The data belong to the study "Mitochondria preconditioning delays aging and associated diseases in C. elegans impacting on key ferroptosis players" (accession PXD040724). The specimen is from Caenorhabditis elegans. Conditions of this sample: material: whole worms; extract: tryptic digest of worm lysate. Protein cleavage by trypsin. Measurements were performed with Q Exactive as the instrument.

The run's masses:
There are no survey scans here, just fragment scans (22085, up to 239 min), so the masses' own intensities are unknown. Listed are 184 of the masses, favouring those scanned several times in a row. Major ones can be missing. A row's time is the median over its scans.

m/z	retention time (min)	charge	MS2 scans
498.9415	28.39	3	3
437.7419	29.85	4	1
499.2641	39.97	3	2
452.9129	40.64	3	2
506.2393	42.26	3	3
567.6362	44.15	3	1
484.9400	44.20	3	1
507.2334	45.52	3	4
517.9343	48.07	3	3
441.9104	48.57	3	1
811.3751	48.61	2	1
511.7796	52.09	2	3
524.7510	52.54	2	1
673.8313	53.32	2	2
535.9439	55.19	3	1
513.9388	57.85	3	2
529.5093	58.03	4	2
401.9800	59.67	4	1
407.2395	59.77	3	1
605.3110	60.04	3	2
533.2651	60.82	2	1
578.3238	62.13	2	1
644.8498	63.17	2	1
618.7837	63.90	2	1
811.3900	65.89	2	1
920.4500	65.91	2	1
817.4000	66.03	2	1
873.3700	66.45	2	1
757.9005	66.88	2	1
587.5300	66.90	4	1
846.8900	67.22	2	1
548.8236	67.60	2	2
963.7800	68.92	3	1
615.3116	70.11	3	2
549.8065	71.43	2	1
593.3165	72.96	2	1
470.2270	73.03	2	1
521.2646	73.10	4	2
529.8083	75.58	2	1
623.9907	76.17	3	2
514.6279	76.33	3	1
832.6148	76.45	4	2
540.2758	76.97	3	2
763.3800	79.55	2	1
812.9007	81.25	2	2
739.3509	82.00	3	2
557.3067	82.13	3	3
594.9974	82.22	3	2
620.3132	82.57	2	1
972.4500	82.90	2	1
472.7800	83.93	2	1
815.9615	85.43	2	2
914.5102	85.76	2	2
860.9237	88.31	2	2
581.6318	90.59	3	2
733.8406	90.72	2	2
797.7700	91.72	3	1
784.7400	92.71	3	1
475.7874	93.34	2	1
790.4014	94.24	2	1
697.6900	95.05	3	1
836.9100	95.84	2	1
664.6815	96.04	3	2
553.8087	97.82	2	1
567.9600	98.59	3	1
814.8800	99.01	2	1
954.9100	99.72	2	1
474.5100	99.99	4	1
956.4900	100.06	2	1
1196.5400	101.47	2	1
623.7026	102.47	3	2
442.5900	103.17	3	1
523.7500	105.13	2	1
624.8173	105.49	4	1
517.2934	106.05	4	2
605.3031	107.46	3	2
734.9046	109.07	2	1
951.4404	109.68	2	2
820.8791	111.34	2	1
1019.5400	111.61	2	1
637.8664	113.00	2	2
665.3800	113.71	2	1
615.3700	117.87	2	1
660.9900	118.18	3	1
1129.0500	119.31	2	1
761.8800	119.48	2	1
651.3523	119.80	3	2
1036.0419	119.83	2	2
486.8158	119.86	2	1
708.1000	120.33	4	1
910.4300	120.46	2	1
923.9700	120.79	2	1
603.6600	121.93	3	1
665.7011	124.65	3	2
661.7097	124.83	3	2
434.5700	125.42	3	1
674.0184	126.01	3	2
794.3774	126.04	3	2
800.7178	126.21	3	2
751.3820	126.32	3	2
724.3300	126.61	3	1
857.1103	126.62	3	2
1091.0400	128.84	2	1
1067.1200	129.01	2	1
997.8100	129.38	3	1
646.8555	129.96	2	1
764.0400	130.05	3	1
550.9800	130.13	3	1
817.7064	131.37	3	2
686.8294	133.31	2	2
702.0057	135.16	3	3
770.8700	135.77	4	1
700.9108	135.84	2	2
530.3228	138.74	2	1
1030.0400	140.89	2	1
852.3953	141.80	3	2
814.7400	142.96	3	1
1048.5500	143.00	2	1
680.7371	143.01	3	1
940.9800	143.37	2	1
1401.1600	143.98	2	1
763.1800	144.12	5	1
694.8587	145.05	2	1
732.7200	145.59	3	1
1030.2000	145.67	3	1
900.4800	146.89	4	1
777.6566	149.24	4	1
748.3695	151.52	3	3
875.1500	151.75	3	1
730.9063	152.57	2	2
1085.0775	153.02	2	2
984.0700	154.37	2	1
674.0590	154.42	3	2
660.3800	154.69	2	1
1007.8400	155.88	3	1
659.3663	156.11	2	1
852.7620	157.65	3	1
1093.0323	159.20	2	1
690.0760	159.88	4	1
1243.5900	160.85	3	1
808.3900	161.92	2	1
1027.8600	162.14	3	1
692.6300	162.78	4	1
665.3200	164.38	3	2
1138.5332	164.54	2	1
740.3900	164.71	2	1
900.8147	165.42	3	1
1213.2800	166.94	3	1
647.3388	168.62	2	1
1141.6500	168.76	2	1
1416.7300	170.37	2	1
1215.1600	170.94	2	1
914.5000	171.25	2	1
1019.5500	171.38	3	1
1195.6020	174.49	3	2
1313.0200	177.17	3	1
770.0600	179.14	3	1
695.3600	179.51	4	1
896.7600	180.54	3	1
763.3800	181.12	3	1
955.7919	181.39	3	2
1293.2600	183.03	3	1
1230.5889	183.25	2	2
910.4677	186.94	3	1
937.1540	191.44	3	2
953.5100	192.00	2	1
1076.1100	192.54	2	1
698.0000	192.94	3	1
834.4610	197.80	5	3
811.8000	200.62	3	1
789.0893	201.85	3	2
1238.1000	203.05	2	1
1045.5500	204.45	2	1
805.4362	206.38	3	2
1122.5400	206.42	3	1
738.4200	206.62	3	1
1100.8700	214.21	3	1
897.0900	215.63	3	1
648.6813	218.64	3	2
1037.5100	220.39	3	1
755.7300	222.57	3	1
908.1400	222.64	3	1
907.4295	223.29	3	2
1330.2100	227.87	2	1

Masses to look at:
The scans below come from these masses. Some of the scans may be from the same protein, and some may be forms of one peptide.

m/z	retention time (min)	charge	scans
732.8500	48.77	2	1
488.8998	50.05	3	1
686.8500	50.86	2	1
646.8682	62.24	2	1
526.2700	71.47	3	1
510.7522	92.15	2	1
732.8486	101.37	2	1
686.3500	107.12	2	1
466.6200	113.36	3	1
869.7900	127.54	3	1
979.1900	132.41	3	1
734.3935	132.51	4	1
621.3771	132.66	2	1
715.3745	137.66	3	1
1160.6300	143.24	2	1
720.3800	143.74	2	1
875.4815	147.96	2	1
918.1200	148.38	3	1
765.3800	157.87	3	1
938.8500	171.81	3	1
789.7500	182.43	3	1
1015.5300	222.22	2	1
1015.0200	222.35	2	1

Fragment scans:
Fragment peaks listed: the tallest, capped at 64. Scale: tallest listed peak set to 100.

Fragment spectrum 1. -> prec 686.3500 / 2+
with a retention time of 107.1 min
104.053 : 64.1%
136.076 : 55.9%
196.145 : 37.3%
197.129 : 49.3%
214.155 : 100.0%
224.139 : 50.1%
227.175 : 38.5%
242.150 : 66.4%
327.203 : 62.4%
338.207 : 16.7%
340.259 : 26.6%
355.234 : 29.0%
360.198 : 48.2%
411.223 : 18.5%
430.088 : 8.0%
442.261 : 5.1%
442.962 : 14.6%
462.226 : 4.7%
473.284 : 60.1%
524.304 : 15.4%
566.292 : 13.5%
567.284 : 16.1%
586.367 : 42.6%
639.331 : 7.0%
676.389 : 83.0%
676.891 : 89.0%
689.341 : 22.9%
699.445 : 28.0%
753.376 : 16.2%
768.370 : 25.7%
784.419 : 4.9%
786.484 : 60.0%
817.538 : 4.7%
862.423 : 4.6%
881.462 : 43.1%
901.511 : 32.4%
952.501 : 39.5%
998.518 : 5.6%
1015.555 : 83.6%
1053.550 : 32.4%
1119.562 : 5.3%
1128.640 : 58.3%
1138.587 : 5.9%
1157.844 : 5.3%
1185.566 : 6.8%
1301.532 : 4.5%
Explained peaks:
ion	m/z
y3+	411.22
y4+	524.30
y5+	639.33
y6+	768.37
y7+	881.46
y8+	952.50
y9+	1053.55
imm M	104.05
imm Y	136.08
ID: VSMTALEDITYK picked at isotope +1 (0.99)
From: Argonaute protein wago-4 (wago-4, O62275)

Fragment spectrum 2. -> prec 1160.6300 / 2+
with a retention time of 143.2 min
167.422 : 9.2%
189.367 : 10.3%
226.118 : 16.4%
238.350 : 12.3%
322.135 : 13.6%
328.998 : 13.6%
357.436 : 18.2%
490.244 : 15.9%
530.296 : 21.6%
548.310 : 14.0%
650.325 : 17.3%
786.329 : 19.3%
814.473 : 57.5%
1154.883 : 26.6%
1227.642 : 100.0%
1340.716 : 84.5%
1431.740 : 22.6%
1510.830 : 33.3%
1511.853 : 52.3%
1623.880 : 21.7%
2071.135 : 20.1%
Explained peaks:
ion	m/z
y4+	490.24
y7+	814.47
y12+	1227.64
y13+	1340.72
y15+	1510.83
y16+	1623.88
ID: YVSAYLLAVLGGNANPKVDDLK (0.90)
From: Large ribosomal subunit protein P2 (rplp-2.2, Q9U1X9)

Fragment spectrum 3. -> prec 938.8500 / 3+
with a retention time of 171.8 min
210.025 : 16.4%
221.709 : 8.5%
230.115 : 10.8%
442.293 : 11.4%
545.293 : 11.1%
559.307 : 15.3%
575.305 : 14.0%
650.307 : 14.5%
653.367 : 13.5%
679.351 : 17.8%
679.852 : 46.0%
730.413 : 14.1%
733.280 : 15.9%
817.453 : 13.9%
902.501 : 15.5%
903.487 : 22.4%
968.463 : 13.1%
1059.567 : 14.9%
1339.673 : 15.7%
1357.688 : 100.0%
Explained peaks: none made
ID: not identified

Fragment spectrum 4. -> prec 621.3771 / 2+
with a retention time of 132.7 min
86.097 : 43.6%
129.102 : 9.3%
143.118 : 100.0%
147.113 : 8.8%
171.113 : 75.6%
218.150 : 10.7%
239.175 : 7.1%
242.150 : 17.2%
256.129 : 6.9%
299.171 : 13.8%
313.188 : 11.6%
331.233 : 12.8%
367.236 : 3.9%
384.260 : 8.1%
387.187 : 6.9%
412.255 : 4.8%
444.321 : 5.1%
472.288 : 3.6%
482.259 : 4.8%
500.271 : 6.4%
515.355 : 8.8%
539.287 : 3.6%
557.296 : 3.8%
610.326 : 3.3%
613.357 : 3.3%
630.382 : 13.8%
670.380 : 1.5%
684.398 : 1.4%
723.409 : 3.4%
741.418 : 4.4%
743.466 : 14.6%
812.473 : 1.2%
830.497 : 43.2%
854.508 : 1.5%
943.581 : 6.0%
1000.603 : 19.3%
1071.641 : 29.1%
Explained peaks:
ion	m/z
y1+	147.11
y2+	218.15
y3+	331.23
y4+	444.32
y5+	515.36
y6+	630.38
y7+	743.47
y8+	830.50
y9+	943.58
y10+	1000.60
y11+	1071.64
b2+	171.11
b3+	242.15
b4+	299.17
b5+	412.26
y1-H2O+	129.10
y6-NH3+	613.36
a2+	143.12
a5+	384.26
internal SLDA	387.19
imm L/I	86.10
ID: AVAGLSLDAILAK (0.99)
From: Large ribosomal subunit protein eL24 (rpl-24, O01868)

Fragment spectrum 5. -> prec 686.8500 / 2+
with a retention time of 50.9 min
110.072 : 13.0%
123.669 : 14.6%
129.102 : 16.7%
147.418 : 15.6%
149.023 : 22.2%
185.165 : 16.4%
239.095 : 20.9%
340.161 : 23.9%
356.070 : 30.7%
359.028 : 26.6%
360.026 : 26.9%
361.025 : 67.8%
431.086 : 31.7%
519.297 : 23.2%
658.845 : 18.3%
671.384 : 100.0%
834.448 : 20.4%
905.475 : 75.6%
Explained peaks:
ion	m/z
y6+	671.38
y7+	834.45
y8+	905.48
b5+	340.16
ID: GPGGAQAYPALSQR (0.90)
From: IST1 homolog (istr-1, G5ECX8)

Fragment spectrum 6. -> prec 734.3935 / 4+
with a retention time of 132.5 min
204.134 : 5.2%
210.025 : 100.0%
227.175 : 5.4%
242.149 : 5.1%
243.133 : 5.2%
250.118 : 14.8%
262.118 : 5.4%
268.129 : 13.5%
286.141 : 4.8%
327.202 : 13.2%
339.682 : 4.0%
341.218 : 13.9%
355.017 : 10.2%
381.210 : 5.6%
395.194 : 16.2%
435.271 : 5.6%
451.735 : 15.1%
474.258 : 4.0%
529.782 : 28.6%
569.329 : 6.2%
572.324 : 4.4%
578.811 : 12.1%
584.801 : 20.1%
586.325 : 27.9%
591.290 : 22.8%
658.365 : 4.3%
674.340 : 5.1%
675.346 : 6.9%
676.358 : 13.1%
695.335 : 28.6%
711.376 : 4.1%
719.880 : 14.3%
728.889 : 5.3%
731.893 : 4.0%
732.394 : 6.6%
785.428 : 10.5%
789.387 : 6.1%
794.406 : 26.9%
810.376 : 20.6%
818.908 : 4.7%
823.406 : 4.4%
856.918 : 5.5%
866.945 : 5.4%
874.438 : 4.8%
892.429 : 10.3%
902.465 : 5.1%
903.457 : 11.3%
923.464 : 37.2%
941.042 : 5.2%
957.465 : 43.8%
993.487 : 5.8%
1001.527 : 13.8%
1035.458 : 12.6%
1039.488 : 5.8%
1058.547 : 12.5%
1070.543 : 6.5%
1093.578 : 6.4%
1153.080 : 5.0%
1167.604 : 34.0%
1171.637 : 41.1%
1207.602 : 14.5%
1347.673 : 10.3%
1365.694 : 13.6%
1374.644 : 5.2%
Explained peaks:
ion	m/z
y3+	381.21
y6+	695.34
y7+	794.41
y8+	957.47
y9+	1070.54
y10+	1167.60
y12+	1365.69
b6+	789.39
b6++	395.19
b7+	902.47
b7++	451.74
b8+	1001.53
b9+	1058.55
b9++	529.78
b10+	1171.64
b10++	586.33
b13++	728.89
b14++	785.43
y12-H2O+	1347.67
y12-H2O++	674.34
b12-H2O++	676.36
b13-H2O++	719.88
internal QI	242.15
internal PTS-H2O	268.13
internal PTS	286.14
internal QIV	341.22
ID: LC(+57.02)HLHQIVGLPTSLPTPLYVANEYAK (0.98)
From: Argonaute protein wago-4 (wago-4, O62275)

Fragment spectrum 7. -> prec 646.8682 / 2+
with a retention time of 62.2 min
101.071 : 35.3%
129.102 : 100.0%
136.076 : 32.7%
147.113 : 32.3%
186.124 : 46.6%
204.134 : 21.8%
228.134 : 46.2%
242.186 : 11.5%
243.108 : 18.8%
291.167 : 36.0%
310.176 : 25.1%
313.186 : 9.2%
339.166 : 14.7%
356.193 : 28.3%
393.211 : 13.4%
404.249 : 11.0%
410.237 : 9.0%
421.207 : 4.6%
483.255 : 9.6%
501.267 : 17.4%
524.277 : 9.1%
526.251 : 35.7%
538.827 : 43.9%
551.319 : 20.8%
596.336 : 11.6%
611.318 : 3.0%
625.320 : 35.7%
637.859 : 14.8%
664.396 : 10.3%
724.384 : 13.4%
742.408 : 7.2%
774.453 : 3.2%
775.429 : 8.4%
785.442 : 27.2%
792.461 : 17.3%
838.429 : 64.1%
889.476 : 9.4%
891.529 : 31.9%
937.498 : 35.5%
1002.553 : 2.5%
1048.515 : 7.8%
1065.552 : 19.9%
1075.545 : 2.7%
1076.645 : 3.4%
Explained peaks:
ion	m/z
y1+	147.11
y2+	204.13
y3+	291.17
y4+	404.25
y5+	551.32
y6+	664.40
y7+	792.46
y8+	891.53
y10+	1076.65
y10++	538.83
y11++	596.34
b5+	501.27
b7+	742.41
b8+	889.48
b9+	1002.55
y1-H2O+	129.10
y2-H2O+	186.12
y7-H2O+	774.45
y7-NH3+	775.43
b5-H2O+	483.26
b6-H2O+	611.32
parent-H2O++	637.86
imm Q	101.07
ID: TDGKVQIFLSGK (0.99)
From: Large ribosomal subunit protein eL24 (rpl-24, O01868)
Further peaks fit a co-eluting peptide: LNQVNVVSEYK (2+), giving b2+ 228.13, y2+ 310.18, b3+ 356.19, y4+ 526.25, y5+ 625.32, y6+ 724.38, y7+ 838.43, y8+ 937.50, y9+ 1065.55

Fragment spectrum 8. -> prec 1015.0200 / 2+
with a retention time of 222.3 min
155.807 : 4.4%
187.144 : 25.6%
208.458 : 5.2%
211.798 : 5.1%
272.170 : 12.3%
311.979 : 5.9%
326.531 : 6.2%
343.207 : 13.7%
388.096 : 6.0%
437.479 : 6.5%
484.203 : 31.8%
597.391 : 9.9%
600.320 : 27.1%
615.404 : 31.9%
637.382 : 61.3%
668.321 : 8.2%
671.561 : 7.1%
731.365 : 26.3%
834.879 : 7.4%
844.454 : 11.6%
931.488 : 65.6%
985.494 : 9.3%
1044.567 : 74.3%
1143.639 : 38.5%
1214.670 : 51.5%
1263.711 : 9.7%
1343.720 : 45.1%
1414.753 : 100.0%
Explained peaks:
ion	m/z
y2+	272.17
y3+	343.21
y5+	600.32
y6+	731.37
y7+	844.45
y8+	931.49
y9+	1044.57
y10+	1143.64
y11+	1214.67
y12+	1343.72
y13+	1414.75
b10+	985.49
b5-H2O+	484.20
b7-H2O+	668.32
a2+	187.14
ID: TLDDGIAEAVISIMWAAPR (0.99)
From: IST1 homolog (istr-1, G5ECX8)

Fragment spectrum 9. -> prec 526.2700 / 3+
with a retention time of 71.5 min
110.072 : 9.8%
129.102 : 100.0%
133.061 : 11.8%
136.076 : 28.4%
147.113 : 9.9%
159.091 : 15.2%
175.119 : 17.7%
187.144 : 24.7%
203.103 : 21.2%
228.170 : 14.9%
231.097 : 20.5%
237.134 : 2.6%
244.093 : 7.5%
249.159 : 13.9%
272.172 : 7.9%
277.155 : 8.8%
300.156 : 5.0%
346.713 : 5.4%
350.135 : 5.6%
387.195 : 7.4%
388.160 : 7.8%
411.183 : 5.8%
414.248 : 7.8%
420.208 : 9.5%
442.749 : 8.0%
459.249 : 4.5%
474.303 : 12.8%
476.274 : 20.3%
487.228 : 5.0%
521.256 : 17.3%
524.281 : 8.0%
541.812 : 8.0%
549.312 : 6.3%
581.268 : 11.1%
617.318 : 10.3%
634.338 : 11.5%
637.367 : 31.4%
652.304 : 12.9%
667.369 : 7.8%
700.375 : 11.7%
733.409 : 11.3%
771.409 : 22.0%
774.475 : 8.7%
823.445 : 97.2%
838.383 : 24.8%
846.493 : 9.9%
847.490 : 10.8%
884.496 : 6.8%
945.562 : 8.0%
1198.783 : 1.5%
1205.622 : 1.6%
Explained peaks:
ion	m/z
y1+	175.12
y3+	387.20
y6+	700.38
y7+	771.41
y8+	884.50
y8++	442.75
y9++	524.28
y11++	617.32
b2+	231.10
a2+	203.10
internal IAD	300.16
internal ADY	350.14
imm Y	136.08
ID: TEIADYIAANKPDR (0.99)
From: IST1 homolog (istr-1, G5ECX8)
Further peaks fit a co-eluting peptide: VKWYSVLR (2+), giving b2+ 228.17, b3+ 414.25, y4+ 474.30, y5+ 637.37, y6+ 823.45

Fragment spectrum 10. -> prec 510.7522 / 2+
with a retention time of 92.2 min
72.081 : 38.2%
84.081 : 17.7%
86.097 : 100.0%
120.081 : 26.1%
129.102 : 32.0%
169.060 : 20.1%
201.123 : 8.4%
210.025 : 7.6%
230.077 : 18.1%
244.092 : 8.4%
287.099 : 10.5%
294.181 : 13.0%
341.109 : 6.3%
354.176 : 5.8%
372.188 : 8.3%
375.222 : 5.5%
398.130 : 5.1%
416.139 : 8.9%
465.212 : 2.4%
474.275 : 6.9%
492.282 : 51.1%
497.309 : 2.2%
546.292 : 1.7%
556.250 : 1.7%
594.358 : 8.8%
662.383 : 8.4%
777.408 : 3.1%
Explained peaks:
ion	m/z
y2+	294.18
y4+	492.28
y6+	662.38
y7+	777.41
b3+	244.09
b5+	416.14
y1-H2O+	129.10
y4-H2O+	474.28
b2-H2O+	169.06
b4-H2O+	341.11
b5-H2O+	398.13
internal GGD	230.08
internal GGDG	287.10
imm K-NH3	84.08
imm L/I	86.10
imm F	120.08
ID: (+42.01)-SGGDGIPTFK (0.99)
From: GTP-binding nuclear protein ran-1 (ran-1, O17915)

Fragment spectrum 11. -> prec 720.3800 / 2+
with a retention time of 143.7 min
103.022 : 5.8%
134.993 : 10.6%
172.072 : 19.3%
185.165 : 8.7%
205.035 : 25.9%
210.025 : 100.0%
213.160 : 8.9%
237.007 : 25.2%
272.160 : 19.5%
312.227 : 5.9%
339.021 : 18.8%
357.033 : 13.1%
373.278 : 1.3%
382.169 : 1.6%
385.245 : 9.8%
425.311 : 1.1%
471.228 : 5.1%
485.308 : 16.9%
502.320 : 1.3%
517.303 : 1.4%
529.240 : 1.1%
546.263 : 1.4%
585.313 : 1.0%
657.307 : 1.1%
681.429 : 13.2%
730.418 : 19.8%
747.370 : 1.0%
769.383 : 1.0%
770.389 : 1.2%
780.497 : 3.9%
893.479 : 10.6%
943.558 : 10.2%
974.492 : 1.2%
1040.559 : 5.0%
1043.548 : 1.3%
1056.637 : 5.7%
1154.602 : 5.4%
Explained peaks:
ion	m/z
y3+	373.28
y4+	502.32
y6+	730.42
y7+	893.48
y8+	1040.56
y9+	1154.60
b2+	172.07
b5+	546.26
b4-NH3+	382.17
b5-NH3+	529.24
ID: GNINFYPMELLK picked at isotope +1 (0.99)
From: Argonaute protein wago-4 (wago-4, O62275)

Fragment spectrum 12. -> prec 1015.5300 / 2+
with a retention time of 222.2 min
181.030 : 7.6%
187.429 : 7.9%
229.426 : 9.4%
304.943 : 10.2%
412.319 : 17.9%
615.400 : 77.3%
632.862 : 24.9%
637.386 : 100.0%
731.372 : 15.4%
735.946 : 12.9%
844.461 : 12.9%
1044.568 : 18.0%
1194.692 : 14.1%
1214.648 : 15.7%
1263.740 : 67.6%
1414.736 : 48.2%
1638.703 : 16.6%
Explained peaks:
ion	m/z
y6+	731.37
y7+	844.46
y9+	1044.57
y11+	1214.65
y13+	1414.74
ID: TLDDGIAEAVISIMWAAPR picked at isotope +1 (0.90)
From: IST1 homolog (istr-1, G5ECX8)

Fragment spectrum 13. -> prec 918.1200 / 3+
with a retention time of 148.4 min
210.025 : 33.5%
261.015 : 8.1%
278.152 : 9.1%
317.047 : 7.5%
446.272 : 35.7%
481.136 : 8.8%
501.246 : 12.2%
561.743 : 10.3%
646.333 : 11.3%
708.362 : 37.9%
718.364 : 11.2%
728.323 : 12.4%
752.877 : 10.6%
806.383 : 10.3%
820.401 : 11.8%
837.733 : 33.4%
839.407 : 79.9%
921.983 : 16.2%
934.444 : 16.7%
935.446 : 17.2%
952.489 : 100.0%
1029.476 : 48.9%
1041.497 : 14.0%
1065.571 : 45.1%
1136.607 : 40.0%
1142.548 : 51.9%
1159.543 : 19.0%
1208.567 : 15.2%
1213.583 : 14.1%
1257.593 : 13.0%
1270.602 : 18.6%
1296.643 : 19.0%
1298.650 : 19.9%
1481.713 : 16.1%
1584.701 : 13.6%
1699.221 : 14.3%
Explained peaks:
ion	m/z
y4+	446.27
y6+	708.36
y7+	839.41
y8+	952.49
y9+	1065.57
y10+	1136.61
y11+	1296.64
y13+	1481.71
b6+	646.33
b9+	1029.48
b10+	1142.55
b11+	1270.60
ID: FGGLRDGYYIQGQC(+57.02)AIIMFDVTAR picked at isotope +1 (0.90)
From: GTP-binding nuclear protein ran-1 (ran-1, O17915)

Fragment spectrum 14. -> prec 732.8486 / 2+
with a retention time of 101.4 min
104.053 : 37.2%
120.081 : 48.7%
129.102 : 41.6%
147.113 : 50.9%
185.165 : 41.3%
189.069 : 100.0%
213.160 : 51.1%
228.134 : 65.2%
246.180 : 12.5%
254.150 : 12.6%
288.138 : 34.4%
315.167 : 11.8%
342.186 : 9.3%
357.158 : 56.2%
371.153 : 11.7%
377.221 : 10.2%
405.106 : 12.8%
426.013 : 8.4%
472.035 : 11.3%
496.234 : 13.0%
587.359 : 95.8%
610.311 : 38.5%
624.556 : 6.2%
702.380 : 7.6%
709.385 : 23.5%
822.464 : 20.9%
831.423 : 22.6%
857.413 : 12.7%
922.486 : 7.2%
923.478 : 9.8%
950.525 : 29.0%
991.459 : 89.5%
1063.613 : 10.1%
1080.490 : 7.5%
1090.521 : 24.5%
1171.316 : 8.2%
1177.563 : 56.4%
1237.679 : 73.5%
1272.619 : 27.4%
Explained peaks:
ion	m/z
y1+	147.11
y2+	246.18
y3+	377.22
y5+	587.36
y6+	702.38
y7+	831.42
y8+	991.46
y8++	496.23
y9+	1090.52
y10+	1177.56
b2+	189.07
b3+	288.14
y1-H2O+	129.10
b4-H2O+	357.16
internal PLM	342.19
internal C(+57.02)ED	405.11
imm M	104.05
ID: MGVSVC(+57.02)EDPLMVK (0.99)
From: Argonaute protein wago-4 (wago-4, O62275)
Further peaks fit a co-eluting peptide: VQSSLQIVSGFATK (2+), giving b2+ 228.13, b3+ 315.17, y7+ 709.39, y9+ 950.53, y10+ 1063.61, y12+ 1237.68

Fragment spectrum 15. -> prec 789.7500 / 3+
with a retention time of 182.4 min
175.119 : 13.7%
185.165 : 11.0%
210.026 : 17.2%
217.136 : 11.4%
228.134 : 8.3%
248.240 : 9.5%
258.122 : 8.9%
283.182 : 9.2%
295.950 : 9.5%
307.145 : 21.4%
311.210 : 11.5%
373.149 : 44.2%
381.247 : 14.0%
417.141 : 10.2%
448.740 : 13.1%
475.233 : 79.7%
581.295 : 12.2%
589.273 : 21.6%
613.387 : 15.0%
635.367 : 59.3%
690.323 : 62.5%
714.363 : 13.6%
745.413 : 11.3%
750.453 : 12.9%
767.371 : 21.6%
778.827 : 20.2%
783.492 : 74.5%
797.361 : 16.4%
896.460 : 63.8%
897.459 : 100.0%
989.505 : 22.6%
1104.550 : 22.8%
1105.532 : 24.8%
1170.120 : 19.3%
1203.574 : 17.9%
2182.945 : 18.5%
Explained peaks:
ion	m/z
y2+	307.15
y4+	475.23
y5+	589.27
y6+	690.32
y9+	989.51
y10+	1104.55
b2+	258.12
b3+	373.15
b7-NH3+	767.37
internal PGIL	381.25
ID: AWDLNIAPGILVDSIVTNPAC(+57.02)K (0.90)
From: Argonaute protein wago-4 (wago-4, O62275)

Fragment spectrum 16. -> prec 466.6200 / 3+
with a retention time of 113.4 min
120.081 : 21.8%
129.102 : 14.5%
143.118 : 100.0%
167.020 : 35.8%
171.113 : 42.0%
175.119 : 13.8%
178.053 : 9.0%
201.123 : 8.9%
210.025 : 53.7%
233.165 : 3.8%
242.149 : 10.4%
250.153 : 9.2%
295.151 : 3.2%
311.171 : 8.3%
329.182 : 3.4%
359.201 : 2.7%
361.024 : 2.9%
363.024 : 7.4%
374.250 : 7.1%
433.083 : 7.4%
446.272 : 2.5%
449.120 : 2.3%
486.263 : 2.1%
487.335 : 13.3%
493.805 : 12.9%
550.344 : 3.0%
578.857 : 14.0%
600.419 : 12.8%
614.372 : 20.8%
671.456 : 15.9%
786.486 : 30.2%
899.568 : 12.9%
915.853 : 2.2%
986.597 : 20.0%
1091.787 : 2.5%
Against scan 4, this peptide measures about 156.10 Da heavier. Shared peaks include scan 4's b2+ and b3+. Moved by the same mass: that scan's y2+ to 374.25 (y3+ here), y3+ to 487.34 (y4+ here), y4+ to 600.42 (y5+ here), y5+ to 671.46 (y6+ here), y6+ to 786.49 (y7+ here).
Explained peaks:
ion	m/z
y1+	175.12
y3+	374.25
y4+	487.34
y5+	600.42
y6+	671.46
y7+	786.49
y8+	899.57
y9+	986.60
y9++	493.81
y10++	550.34
y11++	578.86
y12++	614.37
b2+	171.11
b3+	242.15
a2+	143.12
internal LS	201.12
internal AGLS	329.18
ID: AVAGLSLDAILAKR (0.99)
From: Large ribosomal subunit protein eL24 (rpl-24, O01868)

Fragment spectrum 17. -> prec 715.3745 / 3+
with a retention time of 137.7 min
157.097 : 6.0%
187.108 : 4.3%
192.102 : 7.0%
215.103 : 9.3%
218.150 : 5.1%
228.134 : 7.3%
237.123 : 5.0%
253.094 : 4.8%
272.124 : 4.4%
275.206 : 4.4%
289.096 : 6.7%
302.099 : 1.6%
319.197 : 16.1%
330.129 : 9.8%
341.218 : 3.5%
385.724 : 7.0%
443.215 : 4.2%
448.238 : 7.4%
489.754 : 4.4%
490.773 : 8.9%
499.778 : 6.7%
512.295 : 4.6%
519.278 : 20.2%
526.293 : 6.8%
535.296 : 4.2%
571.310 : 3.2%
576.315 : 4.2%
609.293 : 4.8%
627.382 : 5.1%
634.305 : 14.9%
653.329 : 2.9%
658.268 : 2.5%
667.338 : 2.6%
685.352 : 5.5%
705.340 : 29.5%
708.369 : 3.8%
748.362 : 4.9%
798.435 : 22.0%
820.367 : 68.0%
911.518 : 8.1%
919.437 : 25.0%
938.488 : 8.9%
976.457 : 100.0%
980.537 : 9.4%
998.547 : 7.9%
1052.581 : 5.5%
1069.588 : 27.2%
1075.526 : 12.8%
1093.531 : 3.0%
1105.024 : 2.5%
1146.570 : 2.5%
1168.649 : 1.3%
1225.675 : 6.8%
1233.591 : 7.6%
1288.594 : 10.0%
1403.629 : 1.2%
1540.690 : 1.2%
Explained peaks:
ion	m/z
y2+	218.15
y3+	319.20
y4+	448.24
y5+	519.28
y6+	634.31
y7+	705.34
y8+	820.37
y9+	919.44
y10+	976.46
y11+	1075.53
y12+	1146.57
y13+	1233.59
b2+	215.10
b3+	330.13
b4+	443.22
b5+	571.31
b6+	685.35
b7+	798.44
b8+	911.52
b9+	998.55
b9++	499.78
b10+	1069.59
b10++	535.30
b11+	1168.65
b12+	1225.68
b6-H2O+	667.34
b9-H2O+	980.54
b9-H2O++	490.77
b10-H2O++	526.29
b11-NH3++	576.32
a2+	187.11
internal VG	157.10
internal NI	228.13
internal GVD	272.12
internal DAD	302.10
internal NIL	341.22
ID: VDDLKNILSAVGVDADAETAK (0.99)
From: Large ribosomal subunit protein P2 (rplp-2.2, Q9U1X9)

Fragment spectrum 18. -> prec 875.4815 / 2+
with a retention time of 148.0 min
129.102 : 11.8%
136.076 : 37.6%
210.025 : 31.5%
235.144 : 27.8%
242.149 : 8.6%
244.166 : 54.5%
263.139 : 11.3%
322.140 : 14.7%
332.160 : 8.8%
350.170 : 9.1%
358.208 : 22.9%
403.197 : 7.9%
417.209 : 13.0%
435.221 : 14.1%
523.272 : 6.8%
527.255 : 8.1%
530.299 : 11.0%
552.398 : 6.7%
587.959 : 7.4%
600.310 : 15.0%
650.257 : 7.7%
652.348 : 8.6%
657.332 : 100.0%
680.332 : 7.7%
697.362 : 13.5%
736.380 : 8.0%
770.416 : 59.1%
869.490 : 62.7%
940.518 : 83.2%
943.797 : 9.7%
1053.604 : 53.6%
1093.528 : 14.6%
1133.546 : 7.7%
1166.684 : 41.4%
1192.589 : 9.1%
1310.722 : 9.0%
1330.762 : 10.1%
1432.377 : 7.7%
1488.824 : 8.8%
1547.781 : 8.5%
Against scan 2, the neutral mass is about 570.30 Da lighter. Shifted by that mass: that scan's y12+ to 657.33 (y7+ here), y13+ to 770.42 (y8+ here), y15+ to 940.52 (y10+ here), y16+ to 1053.60 (y11+ here).
Explained peaks:
ion	m/z
y2+	244.17
y3+	358.21
y6+	600.31
y7+	657.33
y8+	770.42
y9+	869.49
y10+	940.52
y11+	1053.60
y12+	1166.68
b2+	263.14
b3+	350.17
b6+	697.36
y1-H2O+	129.10
b3-H2O+	332.16
b4-H2O+	403.20
a2+	235.14
internal SAY	322.14
internal SAYL	435.22
imm Y	136.08
ID: YVSAYLLAVLGGNANPK (0.99)
From: Large ribosomal subunit protein P2 (rplp-2.2, Q9U1X9)

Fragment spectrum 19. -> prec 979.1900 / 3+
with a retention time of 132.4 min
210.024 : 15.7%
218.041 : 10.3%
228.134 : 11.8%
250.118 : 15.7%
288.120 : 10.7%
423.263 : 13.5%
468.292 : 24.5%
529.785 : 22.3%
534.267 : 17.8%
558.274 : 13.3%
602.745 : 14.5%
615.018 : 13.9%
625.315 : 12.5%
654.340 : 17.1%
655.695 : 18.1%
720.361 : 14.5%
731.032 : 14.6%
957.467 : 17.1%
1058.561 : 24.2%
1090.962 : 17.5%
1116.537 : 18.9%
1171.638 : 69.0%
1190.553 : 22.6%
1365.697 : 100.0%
Explained peaks:
ion	m/z
y8+	957.47
y12+	1365.70
b9+	1058.56
b9++	529.79
b10+	1171.64
ID: LC(+57.02)HLHQIVGLPTSLPTPLYVANEYAK picked at isotope +1 (0.60); alternatively anything else (0.40)
From: Argonaute protein wago-4 (wago-4, O62275), if the peptide is right

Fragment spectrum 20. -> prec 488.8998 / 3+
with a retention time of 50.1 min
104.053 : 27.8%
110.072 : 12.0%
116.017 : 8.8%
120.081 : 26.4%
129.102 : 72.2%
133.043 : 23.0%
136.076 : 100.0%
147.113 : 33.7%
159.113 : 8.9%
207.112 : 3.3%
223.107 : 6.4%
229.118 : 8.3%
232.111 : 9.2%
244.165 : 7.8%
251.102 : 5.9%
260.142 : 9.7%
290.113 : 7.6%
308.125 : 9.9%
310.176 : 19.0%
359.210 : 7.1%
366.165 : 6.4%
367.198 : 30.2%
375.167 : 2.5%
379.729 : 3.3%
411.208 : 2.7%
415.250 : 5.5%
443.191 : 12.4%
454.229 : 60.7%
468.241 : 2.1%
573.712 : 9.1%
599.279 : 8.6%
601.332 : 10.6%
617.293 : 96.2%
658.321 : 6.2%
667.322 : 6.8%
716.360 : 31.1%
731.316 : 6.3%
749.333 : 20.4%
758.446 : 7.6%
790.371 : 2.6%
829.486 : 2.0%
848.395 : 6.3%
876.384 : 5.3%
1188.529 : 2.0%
Explained peaks:
ion	m/z
y1+	147.11
y2+	310.18
y3+	367.20
y4+	454.23
y5+	617.29
y6+	716.36
y7+	876.38
y11++	667.32
b2+	260.14
b3+	359.21
b6+	749.33
b6++	375.17
b7+	848.40
y1-H2O+	129.10
y5-H2O+	599.28
y10-NH3+	1188.53
y11-H2O++	658.32
b6-H2O+	731.32
b6-H2O++	366.17
internal YS-CO	223.11
internal VE	229.12
internal YS	251.10
internal YSG-H2O	290.11
internal YSG	308.13
imm M	104.05
imm C(cam)	133.04
imm Y	136.08
ID: MKVETC(+57.02)VYSGYK (0.99)
From: Large ribosomal subunit protein eL24 (rpl-24, O01868)

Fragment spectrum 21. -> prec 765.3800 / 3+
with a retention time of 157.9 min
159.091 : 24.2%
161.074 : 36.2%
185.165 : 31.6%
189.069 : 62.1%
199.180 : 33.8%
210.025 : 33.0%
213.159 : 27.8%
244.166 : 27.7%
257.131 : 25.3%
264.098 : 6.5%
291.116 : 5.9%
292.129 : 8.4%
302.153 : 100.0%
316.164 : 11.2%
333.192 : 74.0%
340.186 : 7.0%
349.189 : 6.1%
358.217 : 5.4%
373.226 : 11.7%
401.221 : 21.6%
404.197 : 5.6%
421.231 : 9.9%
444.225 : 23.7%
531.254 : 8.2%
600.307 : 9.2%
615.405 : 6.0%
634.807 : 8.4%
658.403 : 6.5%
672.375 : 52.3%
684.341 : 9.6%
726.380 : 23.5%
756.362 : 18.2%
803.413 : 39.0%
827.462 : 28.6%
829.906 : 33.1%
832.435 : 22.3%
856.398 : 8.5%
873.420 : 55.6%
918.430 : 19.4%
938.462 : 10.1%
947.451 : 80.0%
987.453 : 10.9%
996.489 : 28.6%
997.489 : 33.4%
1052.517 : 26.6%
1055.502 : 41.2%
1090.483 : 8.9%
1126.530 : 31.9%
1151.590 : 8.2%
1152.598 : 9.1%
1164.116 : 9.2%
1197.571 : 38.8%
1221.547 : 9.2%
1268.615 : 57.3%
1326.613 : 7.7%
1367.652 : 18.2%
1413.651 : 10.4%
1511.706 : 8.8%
Explained peaks:
ion	m/z
y2+	333.19
y5+	672.38
y6+	803.41
y7+	918.43
y8+	1055.50
y9+	1126.53
y10+	1197.57
y11+	1268.62
y11++	634.81
y12++	684.34
y14++	756.36
y15++	829.91
y16++	873.42
y18++	996.49
b2+	189.07
b3+	302.15
b4+	401.22
y2-NH3+	316.16
y3-H2O+	444.23
a2+	161.07
a4+	373.23
internal IV-CO	185.17
internal IV	213.16
internal SFG	292.13
internal PLE	340.19
imm W	159.09
ID: GMIVFSFGSVAAAHDMPLEWK picked at isotope +1 (0.90)
From: UDP-glucuronosyltransferase (ugt-62, Q21603)

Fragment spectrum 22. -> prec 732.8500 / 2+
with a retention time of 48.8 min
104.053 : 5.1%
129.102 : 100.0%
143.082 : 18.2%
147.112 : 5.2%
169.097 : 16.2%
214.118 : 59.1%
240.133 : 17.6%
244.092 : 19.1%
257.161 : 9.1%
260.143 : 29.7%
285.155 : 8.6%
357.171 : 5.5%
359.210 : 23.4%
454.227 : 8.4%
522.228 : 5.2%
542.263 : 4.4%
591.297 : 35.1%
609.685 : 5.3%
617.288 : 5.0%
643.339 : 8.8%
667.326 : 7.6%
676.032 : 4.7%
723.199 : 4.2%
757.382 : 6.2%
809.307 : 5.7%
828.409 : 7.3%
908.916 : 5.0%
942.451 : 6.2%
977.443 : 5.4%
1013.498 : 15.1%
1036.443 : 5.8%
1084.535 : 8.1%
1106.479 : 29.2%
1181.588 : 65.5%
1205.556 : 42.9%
The same neutral mass as scan 20, at another charge. Recurring here: that scan's b2+, b3+, y1+, y4+, y5+ and y11++.
Explained peaks:
ion	m/z
y1+	147.11
y4+	454.23
y5+	617.29
y8+	977.44
y9+	1106.48
y10+	1205.56
y11++	667.33
b2+	260.14
b3+	359.21
y1-H2O+	129.10
imm M	104.05
ID: MKVETC(+57.02)VYSGYK (0.99)
From: Large ribosomal subunit protein eL24 (rpl-24, O01868)

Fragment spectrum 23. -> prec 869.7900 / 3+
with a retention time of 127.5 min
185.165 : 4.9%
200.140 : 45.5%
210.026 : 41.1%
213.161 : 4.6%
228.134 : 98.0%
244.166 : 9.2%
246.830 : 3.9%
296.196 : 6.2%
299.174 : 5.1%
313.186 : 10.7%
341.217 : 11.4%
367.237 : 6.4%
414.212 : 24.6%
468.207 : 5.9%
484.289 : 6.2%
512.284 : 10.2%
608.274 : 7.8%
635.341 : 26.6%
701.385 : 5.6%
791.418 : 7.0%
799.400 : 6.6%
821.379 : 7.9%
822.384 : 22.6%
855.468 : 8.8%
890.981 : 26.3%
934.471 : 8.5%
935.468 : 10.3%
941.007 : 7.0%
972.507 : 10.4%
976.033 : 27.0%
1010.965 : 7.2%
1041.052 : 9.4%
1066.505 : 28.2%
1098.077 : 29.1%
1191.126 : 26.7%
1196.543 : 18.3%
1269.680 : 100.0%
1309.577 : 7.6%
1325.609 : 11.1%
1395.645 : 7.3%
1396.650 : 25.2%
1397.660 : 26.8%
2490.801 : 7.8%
Explained peaks:
ion	m/z
y9+	972.51
y12+	1269.68
y12++	635.34
y16++	855.47
y17++	890.98
y19++	976.03
b2+	228.13
b3+	414.21
a2+	200.14
ID: NLWNEAVALNNVPTVSGPEADRLK (0.90)
From: Argonaute protein wago-4 (wago-4, O62275)
Further peaks fit a co-eluting peptide: VQIAQMMLNVDSQMK (2+), giving b3+ 341.22, y5+ 608.27, y7+ 821.38, y8+ 934.47, y10+ 1196.54, y12+ 1395.65

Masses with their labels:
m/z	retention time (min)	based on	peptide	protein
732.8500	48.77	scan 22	MKVETC(+57.02)VYSGYK	rpl-24
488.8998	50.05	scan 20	MKVETC(+57.02)VYSGYK	rpl-24
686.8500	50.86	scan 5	GPGGAQAYPALSQR	istr-1
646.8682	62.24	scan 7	TDGKVQIFLSGK	rpl-24
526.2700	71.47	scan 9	TEIADYIAANKPDR	istr-1
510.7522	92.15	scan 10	(+42.01)-SGGDGIPTFK	ran-1
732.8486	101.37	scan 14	MGVSVC(+57.02)EDPLMVK	wago-4
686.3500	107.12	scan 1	VSMTALEDITYK picked at isotope +1	wago-4
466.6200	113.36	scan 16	AVAGLSLDAILAKR	rpl-24
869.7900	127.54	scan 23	NLWNEAVALNNVPTVSGPEADRLK	wago-4
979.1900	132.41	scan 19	LC(+57.02)HLHQIVGLPTSLPTPLYVANEYAK picked at isotope +1 (uncertain)	wago-4, if the peptide is right
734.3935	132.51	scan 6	LC(+57.02)HLHQIVGLPTSLPTPLYVANEYAK	wago-4
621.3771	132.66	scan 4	AVAGLSLDAILAK	rpl-24
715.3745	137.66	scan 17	VDDLKNILSAVGVDADAETAK	rplp-2.2
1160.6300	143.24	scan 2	YVSAYLLAVLGGNANPKVDDLK	rplp-2.2
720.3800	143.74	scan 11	GNINFYPMELLK picked at isotope +1	wago-4
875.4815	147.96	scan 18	YVSAYLLAVLGGNANPK	rplp-2.2
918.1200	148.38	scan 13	FGGLRDGYYIQGQC(+57.02)AIIMFDVTAR picked at isotope +1	ran-1
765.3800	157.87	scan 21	GMIVFSFGSVAAAHDMPLEWK picked at isotope +1	ugt-62
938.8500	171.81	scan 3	no label	-
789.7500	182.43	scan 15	AWDLNIAPGILVDSIVTNPAC(+57.02)K	wago-4
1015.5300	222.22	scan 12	TLDDGIAEAVISIMWAAPR picked at isotope +1	istr-1
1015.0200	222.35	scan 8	TLDDGIAEAVISIMWAAPR	istr-1

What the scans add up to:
- Scans 1, 6, 11, 14, 15 and 23: 6 peptides of Argonaute protein wago-4 (wago-4, O62275). These scans cover residues 414-425, 479-491, 831-852, 880-917 and 921-944 of its 965 residues. Scan 19 may belong here too.
- Scans 2, 17 and 18: 3 peptides of Large ribosomal subunit protein P2 (rplp-2.2, Q9U1X9). These scans cover residues 3-40 of its 110 residues.
- Scans 4, 7, 16, 20 and 22: 4 peptides of Large ribosomal subunit protein eL24 (rpl-24, O01868). These scans cover residues 1-12, 24-35 and 84-97 of its 159 residues.
- Scans 5, 8, 9 and 12: 3 peptides of IST1 homolog (istr-1, G5ECX8). These scans cover residues 39-52, 92-110 and 354-367 of its 445 residues.
- Scans 10 and 13: 2 peptides of GTP-binding nuclear protein ran-1 (ran-1, O17915). These scans cover residues 2-11 and 71-94 of its 215 residues.